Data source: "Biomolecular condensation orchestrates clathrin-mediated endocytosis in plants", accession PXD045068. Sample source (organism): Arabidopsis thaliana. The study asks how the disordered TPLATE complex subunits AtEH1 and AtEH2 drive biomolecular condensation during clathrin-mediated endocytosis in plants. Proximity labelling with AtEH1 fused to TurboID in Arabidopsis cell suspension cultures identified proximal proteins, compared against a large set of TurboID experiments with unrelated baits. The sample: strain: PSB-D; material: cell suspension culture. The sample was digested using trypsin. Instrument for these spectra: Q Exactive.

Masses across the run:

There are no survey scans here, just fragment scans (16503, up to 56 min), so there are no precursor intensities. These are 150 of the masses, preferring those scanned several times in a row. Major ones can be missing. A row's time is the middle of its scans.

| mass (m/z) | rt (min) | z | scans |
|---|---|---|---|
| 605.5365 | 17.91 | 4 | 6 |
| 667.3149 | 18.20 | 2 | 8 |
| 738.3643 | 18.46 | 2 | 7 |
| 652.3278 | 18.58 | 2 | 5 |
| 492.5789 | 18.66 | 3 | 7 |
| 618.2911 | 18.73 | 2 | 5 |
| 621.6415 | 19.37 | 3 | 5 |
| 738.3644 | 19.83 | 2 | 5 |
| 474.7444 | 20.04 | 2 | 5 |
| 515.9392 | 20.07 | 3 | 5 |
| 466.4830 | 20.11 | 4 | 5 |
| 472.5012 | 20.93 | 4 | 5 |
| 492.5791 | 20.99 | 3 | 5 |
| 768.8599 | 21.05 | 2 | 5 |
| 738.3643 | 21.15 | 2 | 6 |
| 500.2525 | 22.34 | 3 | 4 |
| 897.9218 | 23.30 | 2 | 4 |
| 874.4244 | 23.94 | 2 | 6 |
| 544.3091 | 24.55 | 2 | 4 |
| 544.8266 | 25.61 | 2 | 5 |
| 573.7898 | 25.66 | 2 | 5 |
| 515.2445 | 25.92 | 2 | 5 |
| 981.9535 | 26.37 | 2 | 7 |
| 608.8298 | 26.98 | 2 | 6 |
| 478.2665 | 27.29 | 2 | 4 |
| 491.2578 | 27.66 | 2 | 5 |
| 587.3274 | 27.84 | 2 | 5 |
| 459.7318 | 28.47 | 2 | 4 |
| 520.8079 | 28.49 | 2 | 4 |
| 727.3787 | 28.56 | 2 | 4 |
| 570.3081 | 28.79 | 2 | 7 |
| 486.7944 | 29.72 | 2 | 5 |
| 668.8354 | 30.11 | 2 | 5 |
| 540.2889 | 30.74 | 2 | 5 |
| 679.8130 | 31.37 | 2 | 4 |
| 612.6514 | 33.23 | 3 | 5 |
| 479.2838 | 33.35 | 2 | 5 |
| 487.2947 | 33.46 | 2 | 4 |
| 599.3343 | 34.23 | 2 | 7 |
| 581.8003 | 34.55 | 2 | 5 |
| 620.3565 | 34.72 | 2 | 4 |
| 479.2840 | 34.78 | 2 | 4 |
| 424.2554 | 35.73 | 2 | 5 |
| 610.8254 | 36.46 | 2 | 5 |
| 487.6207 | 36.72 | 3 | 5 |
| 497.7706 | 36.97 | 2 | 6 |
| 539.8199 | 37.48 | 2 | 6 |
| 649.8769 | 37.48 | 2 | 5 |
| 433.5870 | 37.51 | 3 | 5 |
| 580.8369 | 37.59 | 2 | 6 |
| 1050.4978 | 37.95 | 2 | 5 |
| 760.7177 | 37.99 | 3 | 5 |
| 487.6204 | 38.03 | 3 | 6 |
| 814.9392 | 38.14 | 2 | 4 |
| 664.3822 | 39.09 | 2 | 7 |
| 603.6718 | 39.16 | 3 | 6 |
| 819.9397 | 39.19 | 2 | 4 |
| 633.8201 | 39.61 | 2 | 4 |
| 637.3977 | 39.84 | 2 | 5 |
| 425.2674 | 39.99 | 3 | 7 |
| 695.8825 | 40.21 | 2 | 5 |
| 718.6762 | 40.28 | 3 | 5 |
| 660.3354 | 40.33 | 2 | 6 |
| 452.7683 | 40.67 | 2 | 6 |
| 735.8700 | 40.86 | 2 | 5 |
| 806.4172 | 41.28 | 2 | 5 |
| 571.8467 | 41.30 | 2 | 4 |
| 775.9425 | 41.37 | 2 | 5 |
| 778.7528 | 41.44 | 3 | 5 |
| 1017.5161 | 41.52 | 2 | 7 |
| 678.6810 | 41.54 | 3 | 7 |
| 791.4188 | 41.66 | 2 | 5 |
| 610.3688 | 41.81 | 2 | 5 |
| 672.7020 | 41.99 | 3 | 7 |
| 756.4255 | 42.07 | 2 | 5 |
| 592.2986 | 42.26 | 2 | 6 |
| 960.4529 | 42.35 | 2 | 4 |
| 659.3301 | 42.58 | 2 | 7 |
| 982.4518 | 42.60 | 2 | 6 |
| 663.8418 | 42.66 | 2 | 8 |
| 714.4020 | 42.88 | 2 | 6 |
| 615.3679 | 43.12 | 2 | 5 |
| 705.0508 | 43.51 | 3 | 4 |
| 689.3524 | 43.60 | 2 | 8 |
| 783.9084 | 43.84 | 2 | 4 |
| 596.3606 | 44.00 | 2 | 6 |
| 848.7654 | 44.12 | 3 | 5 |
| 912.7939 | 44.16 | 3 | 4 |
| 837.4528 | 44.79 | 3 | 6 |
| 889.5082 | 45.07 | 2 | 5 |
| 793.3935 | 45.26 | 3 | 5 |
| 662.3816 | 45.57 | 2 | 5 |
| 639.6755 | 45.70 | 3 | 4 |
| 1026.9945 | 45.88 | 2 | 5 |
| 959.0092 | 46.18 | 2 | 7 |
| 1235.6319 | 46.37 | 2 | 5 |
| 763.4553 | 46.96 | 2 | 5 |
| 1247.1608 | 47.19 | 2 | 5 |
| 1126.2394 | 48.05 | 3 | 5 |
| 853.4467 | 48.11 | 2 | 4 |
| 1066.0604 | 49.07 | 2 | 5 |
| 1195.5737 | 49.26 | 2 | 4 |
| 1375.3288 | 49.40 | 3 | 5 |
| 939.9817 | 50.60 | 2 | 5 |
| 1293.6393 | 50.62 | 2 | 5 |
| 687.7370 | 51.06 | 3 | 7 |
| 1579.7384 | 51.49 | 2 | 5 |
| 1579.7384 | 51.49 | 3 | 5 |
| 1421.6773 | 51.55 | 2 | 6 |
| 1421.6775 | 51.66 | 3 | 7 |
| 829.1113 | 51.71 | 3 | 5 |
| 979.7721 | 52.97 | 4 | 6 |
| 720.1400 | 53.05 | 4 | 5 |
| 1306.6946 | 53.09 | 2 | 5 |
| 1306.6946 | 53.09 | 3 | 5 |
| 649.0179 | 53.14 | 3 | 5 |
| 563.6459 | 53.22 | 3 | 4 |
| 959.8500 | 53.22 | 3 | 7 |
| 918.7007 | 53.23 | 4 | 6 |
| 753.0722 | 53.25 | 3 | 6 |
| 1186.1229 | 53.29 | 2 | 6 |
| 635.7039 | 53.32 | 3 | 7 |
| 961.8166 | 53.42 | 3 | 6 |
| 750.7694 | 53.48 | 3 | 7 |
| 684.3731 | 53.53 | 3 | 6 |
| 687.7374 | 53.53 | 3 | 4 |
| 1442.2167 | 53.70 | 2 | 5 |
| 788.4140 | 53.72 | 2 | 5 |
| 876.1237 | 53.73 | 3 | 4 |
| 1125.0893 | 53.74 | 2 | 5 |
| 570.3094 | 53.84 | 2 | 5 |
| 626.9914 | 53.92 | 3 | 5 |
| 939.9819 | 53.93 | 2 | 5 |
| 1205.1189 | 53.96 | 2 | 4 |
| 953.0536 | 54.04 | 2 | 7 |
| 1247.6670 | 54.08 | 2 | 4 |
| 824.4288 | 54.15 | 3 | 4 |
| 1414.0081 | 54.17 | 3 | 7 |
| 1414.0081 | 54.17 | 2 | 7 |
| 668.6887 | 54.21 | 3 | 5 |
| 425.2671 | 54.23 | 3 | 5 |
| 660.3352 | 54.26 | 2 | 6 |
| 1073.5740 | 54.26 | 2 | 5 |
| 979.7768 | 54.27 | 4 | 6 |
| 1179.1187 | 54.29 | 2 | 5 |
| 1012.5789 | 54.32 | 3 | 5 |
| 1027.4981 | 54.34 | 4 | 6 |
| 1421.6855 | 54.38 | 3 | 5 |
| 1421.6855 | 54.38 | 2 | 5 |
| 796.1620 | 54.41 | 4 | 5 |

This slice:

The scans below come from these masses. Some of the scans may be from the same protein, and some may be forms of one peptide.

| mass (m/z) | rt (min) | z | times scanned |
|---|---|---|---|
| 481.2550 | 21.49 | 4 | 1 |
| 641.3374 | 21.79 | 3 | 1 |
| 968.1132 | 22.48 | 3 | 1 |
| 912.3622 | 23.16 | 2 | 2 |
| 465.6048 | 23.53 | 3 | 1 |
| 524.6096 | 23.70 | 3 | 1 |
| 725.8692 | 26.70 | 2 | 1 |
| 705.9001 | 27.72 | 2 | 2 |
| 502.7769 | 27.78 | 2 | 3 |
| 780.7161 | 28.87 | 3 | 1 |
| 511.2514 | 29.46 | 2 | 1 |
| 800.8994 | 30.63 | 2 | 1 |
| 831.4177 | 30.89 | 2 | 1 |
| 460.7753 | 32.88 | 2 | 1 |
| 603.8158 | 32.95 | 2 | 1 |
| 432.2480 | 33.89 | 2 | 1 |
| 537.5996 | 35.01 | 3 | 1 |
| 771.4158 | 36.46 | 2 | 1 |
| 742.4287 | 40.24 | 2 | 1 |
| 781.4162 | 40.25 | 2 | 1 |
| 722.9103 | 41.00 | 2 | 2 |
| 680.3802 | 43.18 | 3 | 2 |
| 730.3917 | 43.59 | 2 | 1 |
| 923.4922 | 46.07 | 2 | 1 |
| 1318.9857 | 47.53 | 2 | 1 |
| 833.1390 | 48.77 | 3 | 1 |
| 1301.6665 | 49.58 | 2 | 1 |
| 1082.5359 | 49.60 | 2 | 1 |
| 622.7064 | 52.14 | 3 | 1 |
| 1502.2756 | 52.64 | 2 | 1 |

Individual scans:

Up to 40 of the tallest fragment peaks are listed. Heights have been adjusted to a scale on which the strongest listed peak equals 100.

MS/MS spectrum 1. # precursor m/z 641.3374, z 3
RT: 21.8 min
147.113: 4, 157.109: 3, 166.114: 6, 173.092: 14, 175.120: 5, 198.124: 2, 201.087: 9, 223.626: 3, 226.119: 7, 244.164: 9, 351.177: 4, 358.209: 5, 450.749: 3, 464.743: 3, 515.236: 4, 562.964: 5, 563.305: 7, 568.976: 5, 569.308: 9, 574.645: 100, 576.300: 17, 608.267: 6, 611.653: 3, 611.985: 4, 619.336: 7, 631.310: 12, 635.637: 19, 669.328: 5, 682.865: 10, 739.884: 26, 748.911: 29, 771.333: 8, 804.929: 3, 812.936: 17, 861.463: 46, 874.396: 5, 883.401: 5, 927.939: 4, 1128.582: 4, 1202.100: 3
Marked peaks:
147.113,y1
244.164,y2
358.209,y3
748.911,y13++
812.936,y14++
861.463,y15++
574.645,y15+++
201.087,b2
173.092,a2
351.177,internal-HVN
Suggested sequence: AEPQSQRPPHSIHVNPK - highly likely, 90%
Source protein: Uncharacterized protein (AN1_LOCUS10104, A0A654EZE2)

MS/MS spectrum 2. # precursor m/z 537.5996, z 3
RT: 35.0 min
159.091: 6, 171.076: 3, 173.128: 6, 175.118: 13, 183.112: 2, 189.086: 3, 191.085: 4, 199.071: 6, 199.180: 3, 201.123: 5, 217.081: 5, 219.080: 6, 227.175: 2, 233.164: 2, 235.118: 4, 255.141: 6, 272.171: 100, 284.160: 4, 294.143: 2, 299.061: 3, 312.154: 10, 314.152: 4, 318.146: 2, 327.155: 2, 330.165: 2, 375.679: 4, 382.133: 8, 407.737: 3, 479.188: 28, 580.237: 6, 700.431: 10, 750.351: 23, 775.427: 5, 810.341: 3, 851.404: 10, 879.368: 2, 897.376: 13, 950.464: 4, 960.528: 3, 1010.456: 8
Marked peaks:
175.118,y1
272.171,y2
327.155,y5++
750.351,y6
375.679,y6++
851.404,y7
950.464,y8
217.081,b2
330.165,b3
255.141,y2-NH3
318.146,y5-H2O++
199.071,b2-H2O
312.154,b3-H2O
189.086,a2
173.128,internal-SI-CO
183.112,internal-SI-H2O
191.085,internal-SM-CO
199.180,internal-IL-CO
201.123,internal-SI
219.080,internal-SM
227.175,internal-IL
235.118,internal-PH
382.133,internal-HED
479.188,internal-PHED
Suggested sequence: ESILSMVTPHEDPR - almost certain, 99%
Source protein: RBR-type E3 ubiquitin transferase (AXX17_At5g59710, A0A178U9G7)

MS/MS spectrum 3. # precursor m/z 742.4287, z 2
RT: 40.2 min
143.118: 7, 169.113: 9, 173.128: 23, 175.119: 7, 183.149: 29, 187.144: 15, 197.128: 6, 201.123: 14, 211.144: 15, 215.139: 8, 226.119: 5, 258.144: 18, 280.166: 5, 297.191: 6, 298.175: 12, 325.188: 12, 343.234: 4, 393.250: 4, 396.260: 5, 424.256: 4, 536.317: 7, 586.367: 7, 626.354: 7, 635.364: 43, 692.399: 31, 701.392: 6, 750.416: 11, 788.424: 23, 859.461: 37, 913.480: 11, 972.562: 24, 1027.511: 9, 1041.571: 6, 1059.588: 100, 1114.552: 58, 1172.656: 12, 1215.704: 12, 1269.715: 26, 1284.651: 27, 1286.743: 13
Marked peaks:
175.119,y1
586.367,y5
701.392,y6
788.424,y7
859.461,y8
1059.588,y10
1172.656,y11
1269.715,y12
635.364,y12++
215.139,b2
1041.571,y10-H2O
626.354,y12-H2O++
197.128,b2-H2O
187.144,a2
183.149,internal-LP-CO
211.144,internal-LP
280.166,internal-PIS-H2O
298.175,internal-PIS
Suggested sequence: TLPISLASDNLLAR - almost certain, 99%
Source protein: Uncharacterized protein (AN1_LOCUS10104, A0A654EZE2)
Further peaks fit a co-eluting peptide: SIGLSNYDVFLTR/2 at m/z 742.89, with b2 201.123, b3 258.144, y4 536.317, y6 750.416, y7 913.480, y9 1114.552, y11 1284.651

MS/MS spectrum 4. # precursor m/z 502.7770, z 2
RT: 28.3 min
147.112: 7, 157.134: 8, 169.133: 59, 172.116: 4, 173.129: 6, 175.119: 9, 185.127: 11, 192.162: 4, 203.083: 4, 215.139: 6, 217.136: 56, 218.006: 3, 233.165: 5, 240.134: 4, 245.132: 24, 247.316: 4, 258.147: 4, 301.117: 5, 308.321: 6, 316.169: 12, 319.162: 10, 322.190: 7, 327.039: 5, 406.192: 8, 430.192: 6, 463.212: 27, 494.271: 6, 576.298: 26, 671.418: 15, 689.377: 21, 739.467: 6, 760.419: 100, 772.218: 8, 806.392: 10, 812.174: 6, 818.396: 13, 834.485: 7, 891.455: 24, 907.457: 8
Marked peaks:
147.112,y1
319.162,y3
406.192,y4
463.212,y5
576.298,y6
689.377,y7
760.419,y8
891.455,y9
245.132,b2
316.169,b3
217.136,a2
157.134,internal-AL-CO
185.127,internal-AL
203.083,internal-MA
240.134,internal-LGS-H2O
258.147,internal-LGS
Suggested sequence: IMALLGSGDK - almost certain, 99%
Source protein: AP-4 complex subunit epsilon (At1g31730, Q8L7A9)

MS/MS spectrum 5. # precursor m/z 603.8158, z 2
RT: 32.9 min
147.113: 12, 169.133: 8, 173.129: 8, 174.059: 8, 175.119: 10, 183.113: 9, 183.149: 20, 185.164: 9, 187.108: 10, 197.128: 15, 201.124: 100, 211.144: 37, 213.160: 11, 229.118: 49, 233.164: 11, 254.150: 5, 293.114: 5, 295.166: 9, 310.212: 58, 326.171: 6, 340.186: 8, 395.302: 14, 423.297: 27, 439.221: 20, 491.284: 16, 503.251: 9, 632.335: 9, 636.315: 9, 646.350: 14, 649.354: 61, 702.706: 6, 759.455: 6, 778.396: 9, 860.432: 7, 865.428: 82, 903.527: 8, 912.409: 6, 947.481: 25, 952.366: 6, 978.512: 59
Marked peaks:
147.113,y1
439.221,y3
649.354,y5
778.396,y6
865.428,y7
978.512,y8
229.118,b2
201.124,a2
183.149,internal-PL-CO
211.144,internal-PL
293.114,internal-YE
340.186,internal-EPL
503.251,internal-EPLY
Suggested sequence: DLLSEPLYEK - almost certain, 99%
Source protein: Uncharacterized protein (AN1_LOCUS10104, A0A654EZE2)

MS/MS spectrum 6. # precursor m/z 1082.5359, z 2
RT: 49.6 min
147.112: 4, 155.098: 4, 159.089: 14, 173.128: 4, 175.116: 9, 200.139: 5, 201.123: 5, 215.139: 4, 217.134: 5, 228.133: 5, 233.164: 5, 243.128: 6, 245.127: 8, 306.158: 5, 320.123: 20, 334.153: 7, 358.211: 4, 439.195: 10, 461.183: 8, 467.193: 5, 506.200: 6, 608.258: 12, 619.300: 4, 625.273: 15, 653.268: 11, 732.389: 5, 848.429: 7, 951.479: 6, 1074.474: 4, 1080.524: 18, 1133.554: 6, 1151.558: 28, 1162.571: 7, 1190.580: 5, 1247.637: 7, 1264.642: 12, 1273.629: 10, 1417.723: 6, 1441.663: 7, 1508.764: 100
Marked peaks: none made
Suggested sequence: unidentified

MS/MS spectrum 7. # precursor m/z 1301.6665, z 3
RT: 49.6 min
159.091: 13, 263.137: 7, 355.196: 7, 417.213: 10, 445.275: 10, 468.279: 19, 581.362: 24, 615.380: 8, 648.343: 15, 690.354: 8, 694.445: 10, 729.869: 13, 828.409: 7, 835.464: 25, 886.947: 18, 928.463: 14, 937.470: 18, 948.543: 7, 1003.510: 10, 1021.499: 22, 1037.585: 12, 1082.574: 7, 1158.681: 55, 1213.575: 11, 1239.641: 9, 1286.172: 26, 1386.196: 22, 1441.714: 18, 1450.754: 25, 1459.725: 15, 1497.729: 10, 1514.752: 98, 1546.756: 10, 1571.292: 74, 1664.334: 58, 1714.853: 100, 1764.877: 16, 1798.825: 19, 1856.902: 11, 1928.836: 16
Marked peaks: none made
Suggested sequence: no confident match

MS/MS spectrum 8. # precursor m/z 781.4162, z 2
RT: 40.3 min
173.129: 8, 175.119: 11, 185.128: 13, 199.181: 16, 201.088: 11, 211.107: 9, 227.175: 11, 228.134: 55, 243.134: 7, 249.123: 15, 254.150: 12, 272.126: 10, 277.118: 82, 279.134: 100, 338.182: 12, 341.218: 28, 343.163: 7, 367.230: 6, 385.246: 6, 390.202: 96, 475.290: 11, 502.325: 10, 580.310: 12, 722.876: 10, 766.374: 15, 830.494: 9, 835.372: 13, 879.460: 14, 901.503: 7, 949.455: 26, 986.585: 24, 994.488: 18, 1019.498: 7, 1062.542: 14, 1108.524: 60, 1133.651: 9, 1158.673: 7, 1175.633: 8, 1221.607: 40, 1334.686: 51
Marked peaks:
175.119,y1
338.182,y2
580.310,y4
766.374,y6
879.460,y7
994.488,y8
1108.524,y9
1221.607,y10
1334.686,y11
228.134,b2
341.218,b3
722.876,y12-H2O++
211.107,b2-NH3
343.163,internal-IND
Suggested sequence: VQLINDLADIEYR - almost certain, 99%
Source protein: Replication factor C subunit 5 (RFC5, Q9CAQ8)

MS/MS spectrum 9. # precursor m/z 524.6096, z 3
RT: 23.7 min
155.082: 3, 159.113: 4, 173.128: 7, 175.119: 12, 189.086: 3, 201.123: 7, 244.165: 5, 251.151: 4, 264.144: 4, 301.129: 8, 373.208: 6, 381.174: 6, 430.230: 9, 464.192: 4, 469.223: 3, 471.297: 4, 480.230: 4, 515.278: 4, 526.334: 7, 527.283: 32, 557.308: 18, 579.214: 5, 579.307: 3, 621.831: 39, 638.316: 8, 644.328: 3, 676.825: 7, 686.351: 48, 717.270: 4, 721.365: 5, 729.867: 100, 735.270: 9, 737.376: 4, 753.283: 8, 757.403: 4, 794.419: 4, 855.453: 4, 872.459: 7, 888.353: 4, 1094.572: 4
Marked peaks:
175.119,y1
757.403,y7
557.308,y10++
621.831,y11++
686.351,y12++
729.867,y13++
201.123,b2
173.128,a2
Suggested sequence: LSEESIRPVNSNAR - highly likely, 90%
Source protein: Uncharacterized protein (AN1_LOCUS10104, A0A654EZE2)
Further peaks fit a co-eluting peptide: YHYDSSYQPGPEK/3 at m/z 524.23, with b2 301.129, y3 373.208, y4 430.230, b3 464.192, y5 527.283, b6 753.283

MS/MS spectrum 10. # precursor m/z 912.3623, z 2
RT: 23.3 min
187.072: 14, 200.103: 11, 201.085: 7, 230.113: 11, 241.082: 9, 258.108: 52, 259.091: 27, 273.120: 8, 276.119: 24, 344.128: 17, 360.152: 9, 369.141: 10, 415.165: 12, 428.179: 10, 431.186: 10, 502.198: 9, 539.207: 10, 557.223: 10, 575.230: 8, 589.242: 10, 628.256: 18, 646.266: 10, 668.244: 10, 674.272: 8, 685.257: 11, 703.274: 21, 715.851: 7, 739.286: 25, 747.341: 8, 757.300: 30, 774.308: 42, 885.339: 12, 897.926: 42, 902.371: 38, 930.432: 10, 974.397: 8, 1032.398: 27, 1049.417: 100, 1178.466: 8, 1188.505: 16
Marked peaks:
276.119,y2
1049.417,y10
1178.466,y11
187.072,b2
258.108,b3
575.230,b6
646.266,b7
259.091,y2-NH3
1032.398,y10-NH3
428.179,b5-H2O
557.223,b6-H2O
628.256,b7-H2O
757.300,b8-H2O
230.113,a3
200.103,internal-AQ
201.085,internal-EA
273.120,internal-SNA
344.128,internal-PMD
360.152,internal-ASSN
415.165,internal-PMDA
502.198,internal-PMDAS
Suggested sequence: GEASTEAEPMDASSNAQE - highly likely, 90%
Source protein: ERBB-3 BINDING PROTEIN 1 (EBP1, Q96327)

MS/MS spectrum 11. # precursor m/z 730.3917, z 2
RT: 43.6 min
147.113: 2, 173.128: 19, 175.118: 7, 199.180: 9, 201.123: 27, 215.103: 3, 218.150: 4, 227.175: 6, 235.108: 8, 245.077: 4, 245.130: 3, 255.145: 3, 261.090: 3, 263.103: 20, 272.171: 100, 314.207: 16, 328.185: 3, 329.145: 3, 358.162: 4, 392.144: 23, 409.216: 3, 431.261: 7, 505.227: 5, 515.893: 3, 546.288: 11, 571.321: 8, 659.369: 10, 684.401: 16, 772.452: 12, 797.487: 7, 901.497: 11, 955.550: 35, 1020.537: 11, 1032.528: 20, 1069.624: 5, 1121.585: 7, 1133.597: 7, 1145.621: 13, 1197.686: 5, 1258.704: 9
Marked peaks:
175.118,y1
272.171,y2
571.321,y5
684.401,y6
797.487,y7
955.550,y9
1197.686,y11
263.103,b2
392.144,b3
505.227,b4
255.145,y2-NH3
235.108,a2
199.180,internal-LL-CO
227.175,internal-LL
245.077,internal-DE
358.162,internal-DEL
Suggested sequence: FDELGTLLAIDPR - almost certain, 99%
Source protein: COP9 signalosome complex subunit 4 (CSN4, Q8L5U0)

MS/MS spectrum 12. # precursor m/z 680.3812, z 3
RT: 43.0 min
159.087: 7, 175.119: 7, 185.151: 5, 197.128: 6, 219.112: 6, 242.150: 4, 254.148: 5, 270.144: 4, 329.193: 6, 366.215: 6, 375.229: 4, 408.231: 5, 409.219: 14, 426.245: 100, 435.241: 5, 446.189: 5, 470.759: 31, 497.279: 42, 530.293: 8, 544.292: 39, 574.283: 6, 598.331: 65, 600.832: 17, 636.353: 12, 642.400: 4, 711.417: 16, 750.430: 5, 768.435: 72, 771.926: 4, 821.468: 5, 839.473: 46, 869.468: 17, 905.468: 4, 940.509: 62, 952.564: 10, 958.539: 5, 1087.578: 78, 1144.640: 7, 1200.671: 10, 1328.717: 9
Marked peaks:
175.119,y1
329.193,y3
426.245,y4
497.279,y5
598.331,y6
711.417,y7
768.435,y8
839.473,y9
952.564,y10
446.189,b5
574.283,b6
869.468,b9
435.241,b9++
940.509,b10
470.759,b10++
1087.578,b11
544.292,b11++
1200.671,b12
600.832,b12++
636.353,b13++
1328.717,b14
771.926,b16++
409.219,y4-NH3
750.430,y8-H2O
821.468,y9-H2O
197.128,internal-PV
219.112,internal-AF
242.150,internal-IAG
270.144,internal-TAP
Suggested sequence: ASGTEKPVVAFIAGLTAPPGR - almost certain, 99%
Source protein: Succinate--CoA ligase [ADP-forming] subunit alpha-1, mitochondrial (At5g08300, P68209)

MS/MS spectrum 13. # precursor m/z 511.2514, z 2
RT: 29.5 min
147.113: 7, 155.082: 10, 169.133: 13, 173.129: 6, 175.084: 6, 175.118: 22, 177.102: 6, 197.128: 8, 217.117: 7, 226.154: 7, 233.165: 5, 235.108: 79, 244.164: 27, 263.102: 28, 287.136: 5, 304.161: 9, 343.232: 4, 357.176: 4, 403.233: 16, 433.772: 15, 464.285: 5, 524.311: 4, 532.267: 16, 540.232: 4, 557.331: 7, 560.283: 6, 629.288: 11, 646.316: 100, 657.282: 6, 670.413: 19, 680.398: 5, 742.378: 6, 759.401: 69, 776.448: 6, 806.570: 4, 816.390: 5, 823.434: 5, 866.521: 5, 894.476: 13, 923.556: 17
Marked peaks:
175.118,y1
304.161,y2
403.233,y3
532.267,y4
646.316,y5
759.401,y6
263.102,b2
287.136,y2-NH3
629.288,y5-NH3
742.378,y6-NH3
235.108,a2
357.176,internal-INE
Suggested sequence: DFINEVER - almost certain, 99%
Source protein: T-complex protein 1 subunit gamma (CCT3, Q84WV1)

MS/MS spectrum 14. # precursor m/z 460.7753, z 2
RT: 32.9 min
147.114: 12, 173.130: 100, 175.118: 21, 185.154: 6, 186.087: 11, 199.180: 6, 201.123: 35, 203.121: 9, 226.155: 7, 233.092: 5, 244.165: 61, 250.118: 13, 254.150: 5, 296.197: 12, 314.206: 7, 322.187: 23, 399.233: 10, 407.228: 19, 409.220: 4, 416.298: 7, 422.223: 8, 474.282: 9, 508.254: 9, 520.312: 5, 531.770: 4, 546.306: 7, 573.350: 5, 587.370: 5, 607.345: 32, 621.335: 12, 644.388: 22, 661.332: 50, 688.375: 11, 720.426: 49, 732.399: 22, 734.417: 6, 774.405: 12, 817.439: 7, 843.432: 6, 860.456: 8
Marked peaks:
147.114,y1
244.165,y2
407.228,y3
520.312,y4
607.345,y5
720.426,y6
201.123,b2
314.206,b3
226.155,y2-H2O
296.197,b3-H2O
173.130,a2
Suggested sequence: SLLSLYPK - almost certain, 99%
Source protein: RBR-type E3 ubiquitin transferase (AXX17_At5g59710, A0A178U9G7)

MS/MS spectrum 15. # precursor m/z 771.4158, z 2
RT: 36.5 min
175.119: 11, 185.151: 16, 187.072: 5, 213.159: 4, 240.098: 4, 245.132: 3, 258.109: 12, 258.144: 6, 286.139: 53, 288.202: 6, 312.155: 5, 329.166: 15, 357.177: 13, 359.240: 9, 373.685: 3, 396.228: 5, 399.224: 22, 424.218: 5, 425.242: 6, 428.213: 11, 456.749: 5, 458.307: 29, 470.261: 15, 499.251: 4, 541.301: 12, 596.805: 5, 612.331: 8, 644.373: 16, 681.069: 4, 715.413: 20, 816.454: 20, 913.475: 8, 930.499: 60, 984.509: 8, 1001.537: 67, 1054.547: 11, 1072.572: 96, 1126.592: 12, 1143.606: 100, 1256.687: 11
Marked peaks:
175.119,y1
288.202,y2
359.240,y3
458.307,y4
644.373,y6
715.413,y7
816.454,y8
930.499,y9
1001.537,y10
1072.572,y11
1143.606,y12
1256.687,y13
187.072,b2
286.139,b3
399.224,b4
470.261,b5
541.301,b6
612.331,b7
913.475,y9-NH3
456.749,y9-H2O++
984.509,y10-NH3
1126.592,y12-NH3
258.144,a3
213.159,internal-VI
258.109,internal-AAD
357.177,internal-AADV
Suggested sequence: ADVIAAANTAADVALR - almost certain, 99%
Source protein: ERBB-3 BINDING PROTEIN 1 (EBP1, Q96327)

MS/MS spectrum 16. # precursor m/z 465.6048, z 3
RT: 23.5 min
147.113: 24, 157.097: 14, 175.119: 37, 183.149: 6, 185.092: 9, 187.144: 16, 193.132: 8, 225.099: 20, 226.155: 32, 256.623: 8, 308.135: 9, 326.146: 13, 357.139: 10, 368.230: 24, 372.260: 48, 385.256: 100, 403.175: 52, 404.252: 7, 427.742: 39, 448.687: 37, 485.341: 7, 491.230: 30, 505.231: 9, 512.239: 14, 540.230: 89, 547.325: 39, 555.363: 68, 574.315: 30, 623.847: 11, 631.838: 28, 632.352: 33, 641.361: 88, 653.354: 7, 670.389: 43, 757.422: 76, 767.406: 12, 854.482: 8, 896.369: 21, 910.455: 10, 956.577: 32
Marked peaks:
147.113,y1
372.260,y3
485.341,y4
956.577,y8
547.325,y9++
641.361,y11++
653.354,b6
910.455,b8
632.352,y11-H2O++
187.144,a2
308.135,internal-TSH-H2O
326.146,internal-TSH
Suggested sequence: ITSHTLQELPKK - almost certain, 99%
Source protein: ERBB-3 BINDING PROTEIN 1 (EBP1, Q96327)

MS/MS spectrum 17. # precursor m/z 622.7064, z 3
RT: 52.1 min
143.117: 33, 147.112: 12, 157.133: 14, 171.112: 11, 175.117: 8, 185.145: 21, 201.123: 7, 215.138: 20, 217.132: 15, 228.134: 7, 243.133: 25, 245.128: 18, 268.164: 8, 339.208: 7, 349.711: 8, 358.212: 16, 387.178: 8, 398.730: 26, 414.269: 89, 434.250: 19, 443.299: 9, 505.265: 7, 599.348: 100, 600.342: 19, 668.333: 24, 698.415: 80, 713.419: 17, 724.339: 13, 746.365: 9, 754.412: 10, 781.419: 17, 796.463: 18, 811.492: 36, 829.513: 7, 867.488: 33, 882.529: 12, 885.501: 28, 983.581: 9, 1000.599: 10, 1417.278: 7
Marked peaks:
147.112,y1
414.269,y4
599.348,y6
698.415,y7
349.711,y7++
811.492,y8
882.529,y9
983.581,y10
171.112,b2
268.164,b3
143.117,a2
215.138,internal-LT
217.132,internal-PF-CO
243.133,internal-IE
245.128,internal-PF
358.212,internal-IPF
713.419,internal-PFLIEL
Suggested sequence: GIPFLIELTAIVGQPGLK - almost certain, 99%
Source protein: Beta-adaptin-like protein C (BETAC-AD, O81742)

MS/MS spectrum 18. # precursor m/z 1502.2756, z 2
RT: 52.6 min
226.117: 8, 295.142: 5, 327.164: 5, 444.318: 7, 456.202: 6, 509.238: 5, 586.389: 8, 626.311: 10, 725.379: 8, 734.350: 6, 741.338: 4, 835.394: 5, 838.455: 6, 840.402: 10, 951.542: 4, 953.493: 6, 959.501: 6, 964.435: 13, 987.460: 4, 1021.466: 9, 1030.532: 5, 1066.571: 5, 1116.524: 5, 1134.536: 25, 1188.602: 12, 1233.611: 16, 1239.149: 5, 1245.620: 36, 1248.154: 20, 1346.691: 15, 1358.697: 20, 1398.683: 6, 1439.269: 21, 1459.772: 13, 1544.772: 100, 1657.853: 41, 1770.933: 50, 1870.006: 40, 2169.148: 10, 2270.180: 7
Marked peaks:
444.318,y4
586.389,y6
959.501,y9
1030.532,y10
1188.602,y12
1245.620,y13
1358.697,y14
1544.772,y16
1657.853,y17
1770.933,y18
1870.006,y19
2169.148,y22
2270.180,y23
1248.154,y25++
295.142,b2
509.238,b4
734.350,b6
835.394,b7
964.435,b8
1021.466,b9
1134.536,b10
1233.611,b11
1346.691,b12
1459.772,b13
1239.149,y25-H2O++
1116.524,b10-H2O
226.117,internal-PQ
327.164,internal-PQT
626.311,internal-PQTEGI
Suggested sequence: FFVDPQTEGIVLIGEIGGTAEEDAAALIK - almost certain, 99%
Source protein: Succinate--CoA ligase [ADP-forming] subunit alpha-1, mitochondrial (At5g08300, P68209) (or a close relative)

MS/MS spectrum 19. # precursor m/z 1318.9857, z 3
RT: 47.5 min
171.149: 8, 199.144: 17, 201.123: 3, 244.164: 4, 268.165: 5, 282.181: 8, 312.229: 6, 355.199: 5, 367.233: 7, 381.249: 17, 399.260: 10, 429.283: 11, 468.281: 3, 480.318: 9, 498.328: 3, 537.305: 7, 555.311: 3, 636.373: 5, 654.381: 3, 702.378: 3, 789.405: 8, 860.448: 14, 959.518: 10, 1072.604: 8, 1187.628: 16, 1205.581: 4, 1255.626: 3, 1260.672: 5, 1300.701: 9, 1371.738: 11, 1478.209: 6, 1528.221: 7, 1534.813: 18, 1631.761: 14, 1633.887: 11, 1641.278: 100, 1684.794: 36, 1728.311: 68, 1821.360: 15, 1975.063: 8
Marked peaks:
244.164,y2
429.283,y4
702.378,y7
789.405,y8
860.448,y9
959.518,y10
1072.604,y11
1187.628,y12
1300.701,y13
1371.738,y14
1534.813,y15
1633.887,y16
1255.626,y23++
1528.221,y28++
1641.278,y30++
1684.794,y31++
1728.311,y32++
1821.360,y34++
199.144,b2
312.229,b3
399.260,b4
498.328,b5
381.249,b4-H2O
480.318,b5-H2O
654.381,b7-H2O
171.149,a2
201.123,internal-LS
Suggested sequence: VVLSVSSPETTVDEVEFEENEVYAIDIVASTGDGKPK picked at isotope +2 - almost certain, 99%
Source protein: ERBB-3 BINDING PROTEIN 1 (EBP1, Q96327)

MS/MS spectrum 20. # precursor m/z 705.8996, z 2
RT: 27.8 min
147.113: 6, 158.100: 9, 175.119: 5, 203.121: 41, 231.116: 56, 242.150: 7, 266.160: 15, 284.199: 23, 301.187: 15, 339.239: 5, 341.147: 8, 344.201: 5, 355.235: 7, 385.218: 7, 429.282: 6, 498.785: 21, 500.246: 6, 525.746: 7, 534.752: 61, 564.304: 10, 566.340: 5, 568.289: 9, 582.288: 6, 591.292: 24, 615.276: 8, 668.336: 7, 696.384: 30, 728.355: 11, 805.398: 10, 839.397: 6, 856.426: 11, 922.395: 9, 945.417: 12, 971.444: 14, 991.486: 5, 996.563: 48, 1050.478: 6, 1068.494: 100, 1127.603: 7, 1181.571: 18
Marked peaks:
147.113,y1
301.187,y3
429.282,y4
566.340,y5
996.563,y9
498.785,y9++
1127.603,y10
564.304,y10++
284.199,b3
568.289,internal-PGYIH
696.384,internal-PGYIHK
Suggested sequence: IGIMPGYIHKPGK - almost certain, 99%
Source protein: Succinate--CoA ligase [ADP-forming] subunit alpha-1, mitochondrial (At5g08300, P68209) (or a close relative)

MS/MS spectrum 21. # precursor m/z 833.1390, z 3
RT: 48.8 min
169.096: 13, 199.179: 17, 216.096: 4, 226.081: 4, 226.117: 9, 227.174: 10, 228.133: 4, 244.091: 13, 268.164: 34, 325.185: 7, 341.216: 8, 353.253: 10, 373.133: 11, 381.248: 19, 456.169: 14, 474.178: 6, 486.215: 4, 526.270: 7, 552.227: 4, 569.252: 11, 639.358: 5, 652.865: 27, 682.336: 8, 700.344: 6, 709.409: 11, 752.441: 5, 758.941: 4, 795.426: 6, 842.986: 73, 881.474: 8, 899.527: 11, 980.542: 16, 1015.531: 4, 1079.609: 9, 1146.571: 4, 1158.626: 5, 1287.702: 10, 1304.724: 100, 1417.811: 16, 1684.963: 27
Marked peaks:
526.270,y4
639.358,y5
752.441,y6
881.474,y7
980.542,y8
1079.609,y9
1304.724,y11
652.865,y11++
1417.811,y12
709.409,y12++
758.941,y13++
1684.963,y15
842.986,y15++
899.527,y16++
227.174,b2
341.216,b3
700.344,b6
1287.702,y11-NH3
682.336,b6-H2O
795.426,b7-H2O
199.179,a2
169.096,internal-PA
216.096,internal-NE-CO
226.081,internal-NE-H2O
226.117,internal-PQ
228.133,internal-IN
244.091,internal-NE
268.164,internal-PAV
325.185,internal-PQV
373.133,internal-NEE
381.248,internal-IPAV
474.178,internal-NEET
486.215,internal-INEE
Suggested sequence: LINEETIPAVLPQVVELLNHQK - almost certain, 99%
Source protein: AP-4 complex subunit epsilon (At1g31730, Q8L7A9)

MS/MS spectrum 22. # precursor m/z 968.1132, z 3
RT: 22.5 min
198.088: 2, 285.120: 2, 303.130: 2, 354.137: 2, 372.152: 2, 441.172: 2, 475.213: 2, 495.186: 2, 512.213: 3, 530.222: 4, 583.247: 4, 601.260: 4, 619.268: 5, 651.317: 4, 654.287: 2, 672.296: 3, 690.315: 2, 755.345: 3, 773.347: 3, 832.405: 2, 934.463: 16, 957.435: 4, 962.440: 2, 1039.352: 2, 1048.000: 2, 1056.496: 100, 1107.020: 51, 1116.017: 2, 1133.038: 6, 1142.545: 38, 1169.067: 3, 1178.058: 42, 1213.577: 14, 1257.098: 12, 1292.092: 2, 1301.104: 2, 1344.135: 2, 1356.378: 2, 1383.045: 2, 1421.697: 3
Marked peaks:
651.317,y6
934.463,y9
1421.697,y15
957.435,y21++
1056.496,y23++
1107.020,y24++
1142.545,y25++
1178.058,y26++
1213.577,y27++
1257.098,y28++
1344.135,y30++
303.130,b4
619.268,b8
690.315,b9
1048.000,y23-NH3++
1169.067,y26-H2O++
1292.092,y29-NH3++
198.088,b3-H2O
285.120,b4-H2O
372.152,b5-H2O
530.222,b7-H2O
601.260,b8-H2O
672.296,b9-H2O
773.347,b10-H2O
962.440,parent-NH3+++
Suggested sequence: GSASSSAAATPTSSSGSSGSASGKPSVSSQMAK - highly likely, 90%
Source protein: Inactive TPR repeat-containing thioredoxin TTL3 (TTL3, Q9SIN1)

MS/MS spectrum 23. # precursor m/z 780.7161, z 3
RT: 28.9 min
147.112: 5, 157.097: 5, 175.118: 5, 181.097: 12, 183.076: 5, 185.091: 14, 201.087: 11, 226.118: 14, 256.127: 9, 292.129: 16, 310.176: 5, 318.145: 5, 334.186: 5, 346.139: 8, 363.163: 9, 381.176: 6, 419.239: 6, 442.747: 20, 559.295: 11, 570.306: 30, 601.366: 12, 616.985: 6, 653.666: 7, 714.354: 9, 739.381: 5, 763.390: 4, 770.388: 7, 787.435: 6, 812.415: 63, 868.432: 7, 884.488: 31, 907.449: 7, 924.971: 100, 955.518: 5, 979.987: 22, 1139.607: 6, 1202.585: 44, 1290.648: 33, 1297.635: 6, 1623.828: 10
Marked peaks:
147.112,y1
310.176,y2
1290.648,y10
714.354,y11++
1623.828,y13
812.415,y13++
924.971,y15++
201.087,b2
979.987,y16-H2O++
183.076,b2-H2O
346.139,b3-H2O
226.118,internal-QP
292.129,internal-YQ
334.186,internal-PVH
363.163,internal-AYQ
559.295,internal-PQPVH
739.381,internal-PHYELV
Suggested sequence: EAYQPQPVHPHYELVNQYK - highly likely, 90%
Source protein: Uncharacterized protein (AN1_LOCUS10104, A0A654EZE2)

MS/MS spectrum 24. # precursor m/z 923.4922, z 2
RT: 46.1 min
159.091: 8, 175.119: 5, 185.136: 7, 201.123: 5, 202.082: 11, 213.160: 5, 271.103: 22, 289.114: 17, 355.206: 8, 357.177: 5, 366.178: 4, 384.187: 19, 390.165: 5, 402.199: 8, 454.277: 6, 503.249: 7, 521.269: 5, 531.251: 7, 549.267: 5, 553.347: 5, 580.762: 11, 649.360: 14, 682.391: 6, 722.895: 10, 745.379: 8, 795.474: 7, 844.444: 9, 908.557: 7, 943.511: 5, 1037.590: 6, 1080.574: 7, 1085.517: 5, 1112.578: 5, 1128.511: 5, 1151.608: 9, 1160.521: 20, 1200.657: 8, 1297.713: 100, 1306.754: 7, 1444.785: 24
Marked peaks:
355.206,y3
454.277,y4
553.347,y5
682.391,y6
795.474,y7
908.557,y8
1037.590,y9
1200.657,y10
1297.713,y11
649.360,y11++
1444.785,y12
722.895,y12++
202.082,b2
289.114,b3
402.199,b4
549.267,b5
201.123,y2-NH3
271.103,b3-H2O
384.187,b4-H2O
531.251,b5-H2O
521.269,a5
390.165,internal-PYE
503.249,internal-PYEL
745.379,internal-PYELLE
Suggested sequence: SNSLFPYELLEVVHAK - almost certain, 99%
Source protein: Cysteine proteinase inhibitor 6 (CYS6, Q8H0X6)

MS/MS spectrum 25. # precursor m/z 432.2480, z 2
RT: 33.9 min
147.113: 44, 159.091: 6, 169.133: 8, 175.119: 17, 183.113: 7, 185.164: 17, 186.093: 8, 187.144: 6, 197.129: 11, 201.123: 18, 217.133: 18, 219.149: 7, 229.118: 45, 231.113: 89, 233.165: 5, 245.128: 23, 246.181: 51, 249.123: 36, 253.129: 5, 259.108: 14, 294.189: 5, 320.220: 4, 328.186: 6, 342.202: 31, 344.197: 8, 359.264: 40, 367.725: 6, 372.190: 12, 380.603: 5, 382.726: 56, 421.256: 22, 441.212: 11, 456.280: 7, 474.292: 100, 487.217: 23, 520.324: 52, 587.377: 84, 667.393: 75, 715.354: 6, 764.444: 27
Marked peaks:
147.113,y1
246.181,y2
359.264,y3
474.292,y4
587.377,y5
294.189,y5++
367.725,y6++
456.280,y4-H2O
259.108,b2-H2O
372.190,b3-H2O
487.217,b4-H2O
249.123,a2
201.123,internal-LD-CO
229.118,internal-LD
328.186,internal-DLV
342.202,internal-LDL
Suggested sequence: EFLDLVK - almost certain, 99%
Source protein: AP-4 complex subunit epsilon (At1g31730, Q8L7A9)

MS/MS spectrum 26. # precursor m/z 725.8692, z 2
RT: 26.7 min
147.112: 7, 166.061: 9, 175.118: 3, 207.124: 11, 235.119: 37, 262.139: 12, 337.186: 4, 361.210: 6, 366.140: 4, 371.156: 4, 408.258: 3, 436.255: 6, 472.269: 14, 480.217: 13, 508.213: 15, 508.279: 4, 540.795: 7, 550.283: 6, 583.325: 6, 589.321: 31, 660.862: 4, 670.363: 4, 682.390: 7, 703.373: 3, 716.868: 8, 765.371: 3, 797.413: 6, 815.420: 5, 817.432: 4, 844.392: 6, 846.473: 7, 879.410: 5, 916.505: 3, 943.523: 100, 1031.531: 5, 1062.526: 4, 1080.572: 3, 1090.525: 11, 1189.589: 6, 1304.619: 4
Marked peaks:
147.112,y1
262.139,y2
361.210,y3
508.279,y4
846.473,y8
943.523,y9
472.269,y9++
1080.572,y10
540.795,y10++
589.321,y11++
371.156,b4
508.213,b5
844.392,b9
1090.525,b11
1189.589,b12
1304.619,b13
480.217,a5
716.868,parent-H2O++
207.124,internal-PH-CO
235.119,internal-PH
337.186,internal-PPAA
436.255,internal-PPAAV
583.325,internal-PPAAVF
Suggested sequence: ASDPHPPAAVFVDK - almost certain, 99%
Source protein: Succinate--CoA ligase [ADP-forming] subunit alpha-1, mitochondrial (At5g08300, P68209)

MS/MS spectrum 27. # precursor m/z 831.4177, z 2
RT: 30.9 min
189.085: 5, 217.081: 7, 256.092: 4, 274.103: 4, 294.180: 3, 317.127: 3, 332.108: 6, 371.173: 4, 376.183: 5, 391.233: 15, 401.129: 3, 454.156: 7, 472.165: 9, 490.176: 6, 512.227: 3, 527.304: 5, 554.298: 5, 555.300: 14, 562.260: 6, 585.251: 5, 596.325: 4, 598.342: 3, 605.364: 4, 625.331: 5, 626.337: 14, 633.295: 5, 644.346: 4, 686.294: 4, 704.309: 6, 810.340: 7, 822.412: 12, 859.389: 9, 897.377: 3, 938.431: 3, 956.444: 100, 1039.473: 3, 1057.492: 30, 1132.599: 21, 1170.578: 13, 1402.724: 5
Marked peaks:
294.180,y2
605.364,y5
1132.599,y10
1402.724,y13
317.127,b3
512.227,b5-H2O
822.412,parent-H2O++
Suggested sequence: QMGVNPTSQNPTLFK - highly likely, 90%
Source protein: AP-4 complex subunit epsilon (At1g31730, Q8L7A9)
Further peaks fit a co-eluting peptide: SEDSALTPPEAWGGDK/2 at m/z 830.38, with b2 217.081, b3 332.108, y4 376.183, b5 490.176, y5 562.260, y6 633.295, b7 704.309, y8 859.389, y9 956.444, y10 1057.492, y11 1170.578

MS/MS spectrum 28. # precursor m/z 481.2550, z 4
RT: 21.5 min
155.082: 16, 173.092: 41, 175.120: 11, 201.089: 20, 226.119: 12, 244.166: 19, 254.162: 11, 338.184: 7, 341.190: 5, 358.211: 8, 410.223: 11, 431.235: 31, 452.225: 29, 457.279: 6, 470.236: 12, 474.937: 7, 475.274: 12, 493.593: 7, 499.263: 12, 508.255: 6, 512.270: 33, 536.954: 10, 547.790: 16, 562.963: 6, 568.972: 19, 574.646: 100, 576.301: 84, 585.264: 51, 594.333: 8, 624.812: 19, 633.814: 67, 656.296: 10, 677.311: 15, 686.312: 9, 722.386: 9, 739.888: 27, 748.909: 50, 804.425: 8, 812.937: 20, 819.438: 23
Same neutral mass as scan 1, in a different charge state and at about the same time. Shared peaks include that scan's b2, y2, y3, y13++, y14++ and y15+++.
Marked peaks:
244.166,y2
358.211,y3
457.279,y4
594.333,y5
748.909,y13++
812.937,y14++
574.646,y15+++
431.235,y15++++
201.089,b2
804.425,y14-NH3++
173.092,a2
338.184,internal-HSI
Suggested sequence: AEPQSQRPPHSIHVNPK - highly likely, 90%
Source protein: Uncharacterized protein (AN1_LOCUS10104, A0A654EZE2)

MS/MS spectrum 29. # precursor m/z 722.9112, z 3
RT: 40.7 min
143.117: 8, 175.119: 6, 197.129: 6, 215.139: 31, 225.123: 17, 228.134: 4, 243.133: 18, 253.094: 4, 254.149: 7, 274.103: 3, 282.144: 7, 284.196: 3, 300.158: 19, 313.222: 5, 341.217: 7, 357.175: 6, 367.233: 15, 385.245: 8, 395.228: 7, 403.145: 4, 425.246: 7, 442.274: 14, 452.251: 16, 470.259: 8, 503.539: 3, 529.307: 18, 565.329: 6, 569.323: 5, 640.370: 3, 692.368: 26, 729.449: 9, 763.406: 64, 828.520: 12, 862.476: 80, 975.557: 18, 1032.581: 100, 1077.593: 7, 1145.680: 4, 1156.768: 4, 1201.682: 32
Marked peaks: none made
Suggested sequence: no reliable match
Seems to contain ions of: ELGIGIVAYSPLGR/2 at m/z 722.91, with y1 175.119, b2 243.133, b3 300.158, y4 442.274, b5 470.259, y5 529.307, y6 692.368, y7 763.406, y8 862.476, y9 975.557, y10 1032.581

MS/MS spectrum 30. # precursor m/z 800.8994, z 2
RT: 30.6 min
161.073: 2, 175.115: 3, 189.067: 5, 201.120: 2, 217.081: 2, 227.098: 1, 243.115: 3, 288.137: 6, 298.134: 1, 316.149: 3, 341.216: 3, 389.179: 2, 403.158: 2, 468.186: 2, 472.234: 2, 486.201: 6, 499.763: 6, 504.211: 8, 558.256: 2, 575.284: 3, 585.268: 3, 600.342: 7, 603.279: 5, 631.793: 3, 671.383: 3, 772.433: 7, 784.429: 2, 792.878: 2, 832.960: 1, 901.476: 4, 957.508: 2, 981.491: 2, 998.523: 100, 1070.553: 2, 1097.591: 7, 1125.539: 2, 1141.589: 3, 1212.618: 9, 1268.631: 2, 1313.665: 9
Marked peaks:
600.342,y5
671.383,y6
772.433,y7
901.476,y8
998.523,y9
499.763,y9++
1097.591,y10
1212.618,y11
1313.665,y12
189.067,b2
288.137,b3
389.179,b4
504.211,b5
603.279,b6
981.491,y9-NH3
486.201,b5-H2O
585.268,b6-H2O
161.073,a2
575.284,a6
217.081,internal-TD
316.149,internal-VTD
Suggested sequence: GMVTDVPETAPNLTR - almost certain, 99%
Source protein: Uncharacterized protein (AN1_LOCUS10104, A0A654EZE2)

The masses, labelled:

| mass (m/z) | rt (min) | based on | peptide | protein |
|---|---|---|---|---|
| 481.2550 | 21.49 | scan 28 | AEPQSQRPPHSIHVNPK | Uncharacterized protein (A0A654EZE2) |
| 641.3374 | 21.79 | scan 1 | AEPQSQRPPHSIHVNPK | Uncharacterized protein (A0A654EZE2) |
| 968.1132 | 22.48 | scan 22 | GSASSSAAATPTSSSGSSGSASGKPSVSSQMAK | TTL3 |
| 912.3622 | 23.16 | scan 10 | GEASTEAEPMDASSNAQE | EBP1 |
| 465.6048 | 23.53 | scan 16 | ITSHTLQELPKK | EBP1 |
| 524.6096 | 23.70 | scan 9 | LSEESIRPVNSNAR | Uncharacterized protein (A0A654EZE2) |
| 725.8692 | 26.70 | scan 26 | ASDPHPPAAVFVDK | At5g08300 |
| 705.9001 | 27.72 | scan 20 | IGIMPGYIHKPGK | At5g08300 (or a close relative) |
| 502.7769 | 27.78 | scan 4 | IMALLGSGDK | At1g31730 |
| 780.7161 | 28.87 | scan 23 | EAYQPQPVHPHYELVNQYK | Uncharacterized protein (A0A654EZE2) |
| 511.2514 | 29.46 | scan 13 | DFINEVER | CCT3 |
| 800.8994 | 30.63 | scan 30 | GMVTDVPETAPNLTR | Uncharacterized protein (A0A654EZE2) |
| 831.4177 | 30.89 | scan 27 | QMGVNPTSQNPTLFK | At1g31730 |
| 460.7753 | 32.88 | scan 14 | SLLSLYPK | RBR-type E3 ubiquitin transferase (A0A178U9G7) |
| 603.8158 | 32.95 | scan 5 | DLLSEPLYEK | Uncharacterized protein (A0A654EZE2) |
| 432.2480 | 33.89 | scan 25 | EFLDLVK | At1g31730 |
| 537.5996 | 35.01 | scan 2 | ESILSMVTPHEDPR | RBR-type E3 ubiquitin transferase (A0A178U9G7) |
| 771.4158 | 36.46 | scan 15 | ADVIAAANTAADVALR | EBP1 |
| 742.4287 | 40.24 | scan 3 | TLPISLASDNLLAR | Uncharacterized protein (A0A654EZE2) |
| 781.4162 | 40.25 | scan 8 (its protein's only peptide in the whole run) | VQLINDLADIEYR | RFC5 (rests on one peptide) |
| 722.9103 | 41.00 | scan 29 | unassigned | - |
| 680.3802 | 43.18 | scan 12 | ASGTEKPVVAFIAGLTAPPGR | At5g08300 |
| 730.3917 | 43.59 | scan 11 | FDELGTLLAIDPR | CSN4 |
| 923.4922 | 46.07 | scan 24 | SNSLFPYELLEVVHAK | CYS6 |
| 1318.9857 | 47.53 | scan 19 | VVLSVSSPETTVDEVEFEENEVYAIDIVASTGDGKPK picked at isotope +2 | EBP1 |
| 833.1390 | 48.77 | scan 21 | LINEETIPAVLPQVVELLNHQK | At1g31730 |
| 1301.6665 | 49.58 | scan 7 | unassigned | - |
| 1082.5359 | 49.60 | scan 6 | unassigned | - |
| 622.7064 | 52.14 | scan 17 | GIPFLIELTAIVGQPGLK | BETAC-AD |
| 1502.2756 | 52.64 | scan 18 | FFVDPQTEGIVLIGEIGGTAEEDAAALIK | At5g08300 (or a close relative) |

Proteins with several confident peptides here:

- Scans 1, 3, 5, 9, 23, 28 and 30: 6 peptides of Uncharacterized protein (AN1_LOCUS10104, A0A654EZE2). These scans cover residues 22-35, 76-94, 227-243, 258-272, 304-313 and 657-670 of its 976 residues.
- Scans 2 and 14: 2 peptides of RBR-type E3 ubiquitin transferase (AXX17_At5g59710, A0A178U9G7). These scans cover residues 278-291 and 407-414 of its 655 residues.
- Scans 4, 21, 25 and 27: 4 peptides of AP-4 complex subunit epsilon (At1g31730, Q8L7A9). These scans cover residues 24-30, 149-170, 269-278 and 920-934 of its 938 residues.
- Scans 10, 15, 16 and 19: 4 peptides of ERBB-3 BINDING PROTEIN 1 (EBP1, Q96327). These scans cover residues 139-154, 199-235, 330-341 and 375-392 of its 392 residues.
- Scans 12, 18, 20 and 26: 4 peptides of Succinate--CoA ligase [ADP-forming] subunit alpha-1, mitochondrial (At5g08300, P68209). These scans cover residues 43-56, 185-197 and 245-294 of its 347 residues. 2 of the peptides could also come from a close relative.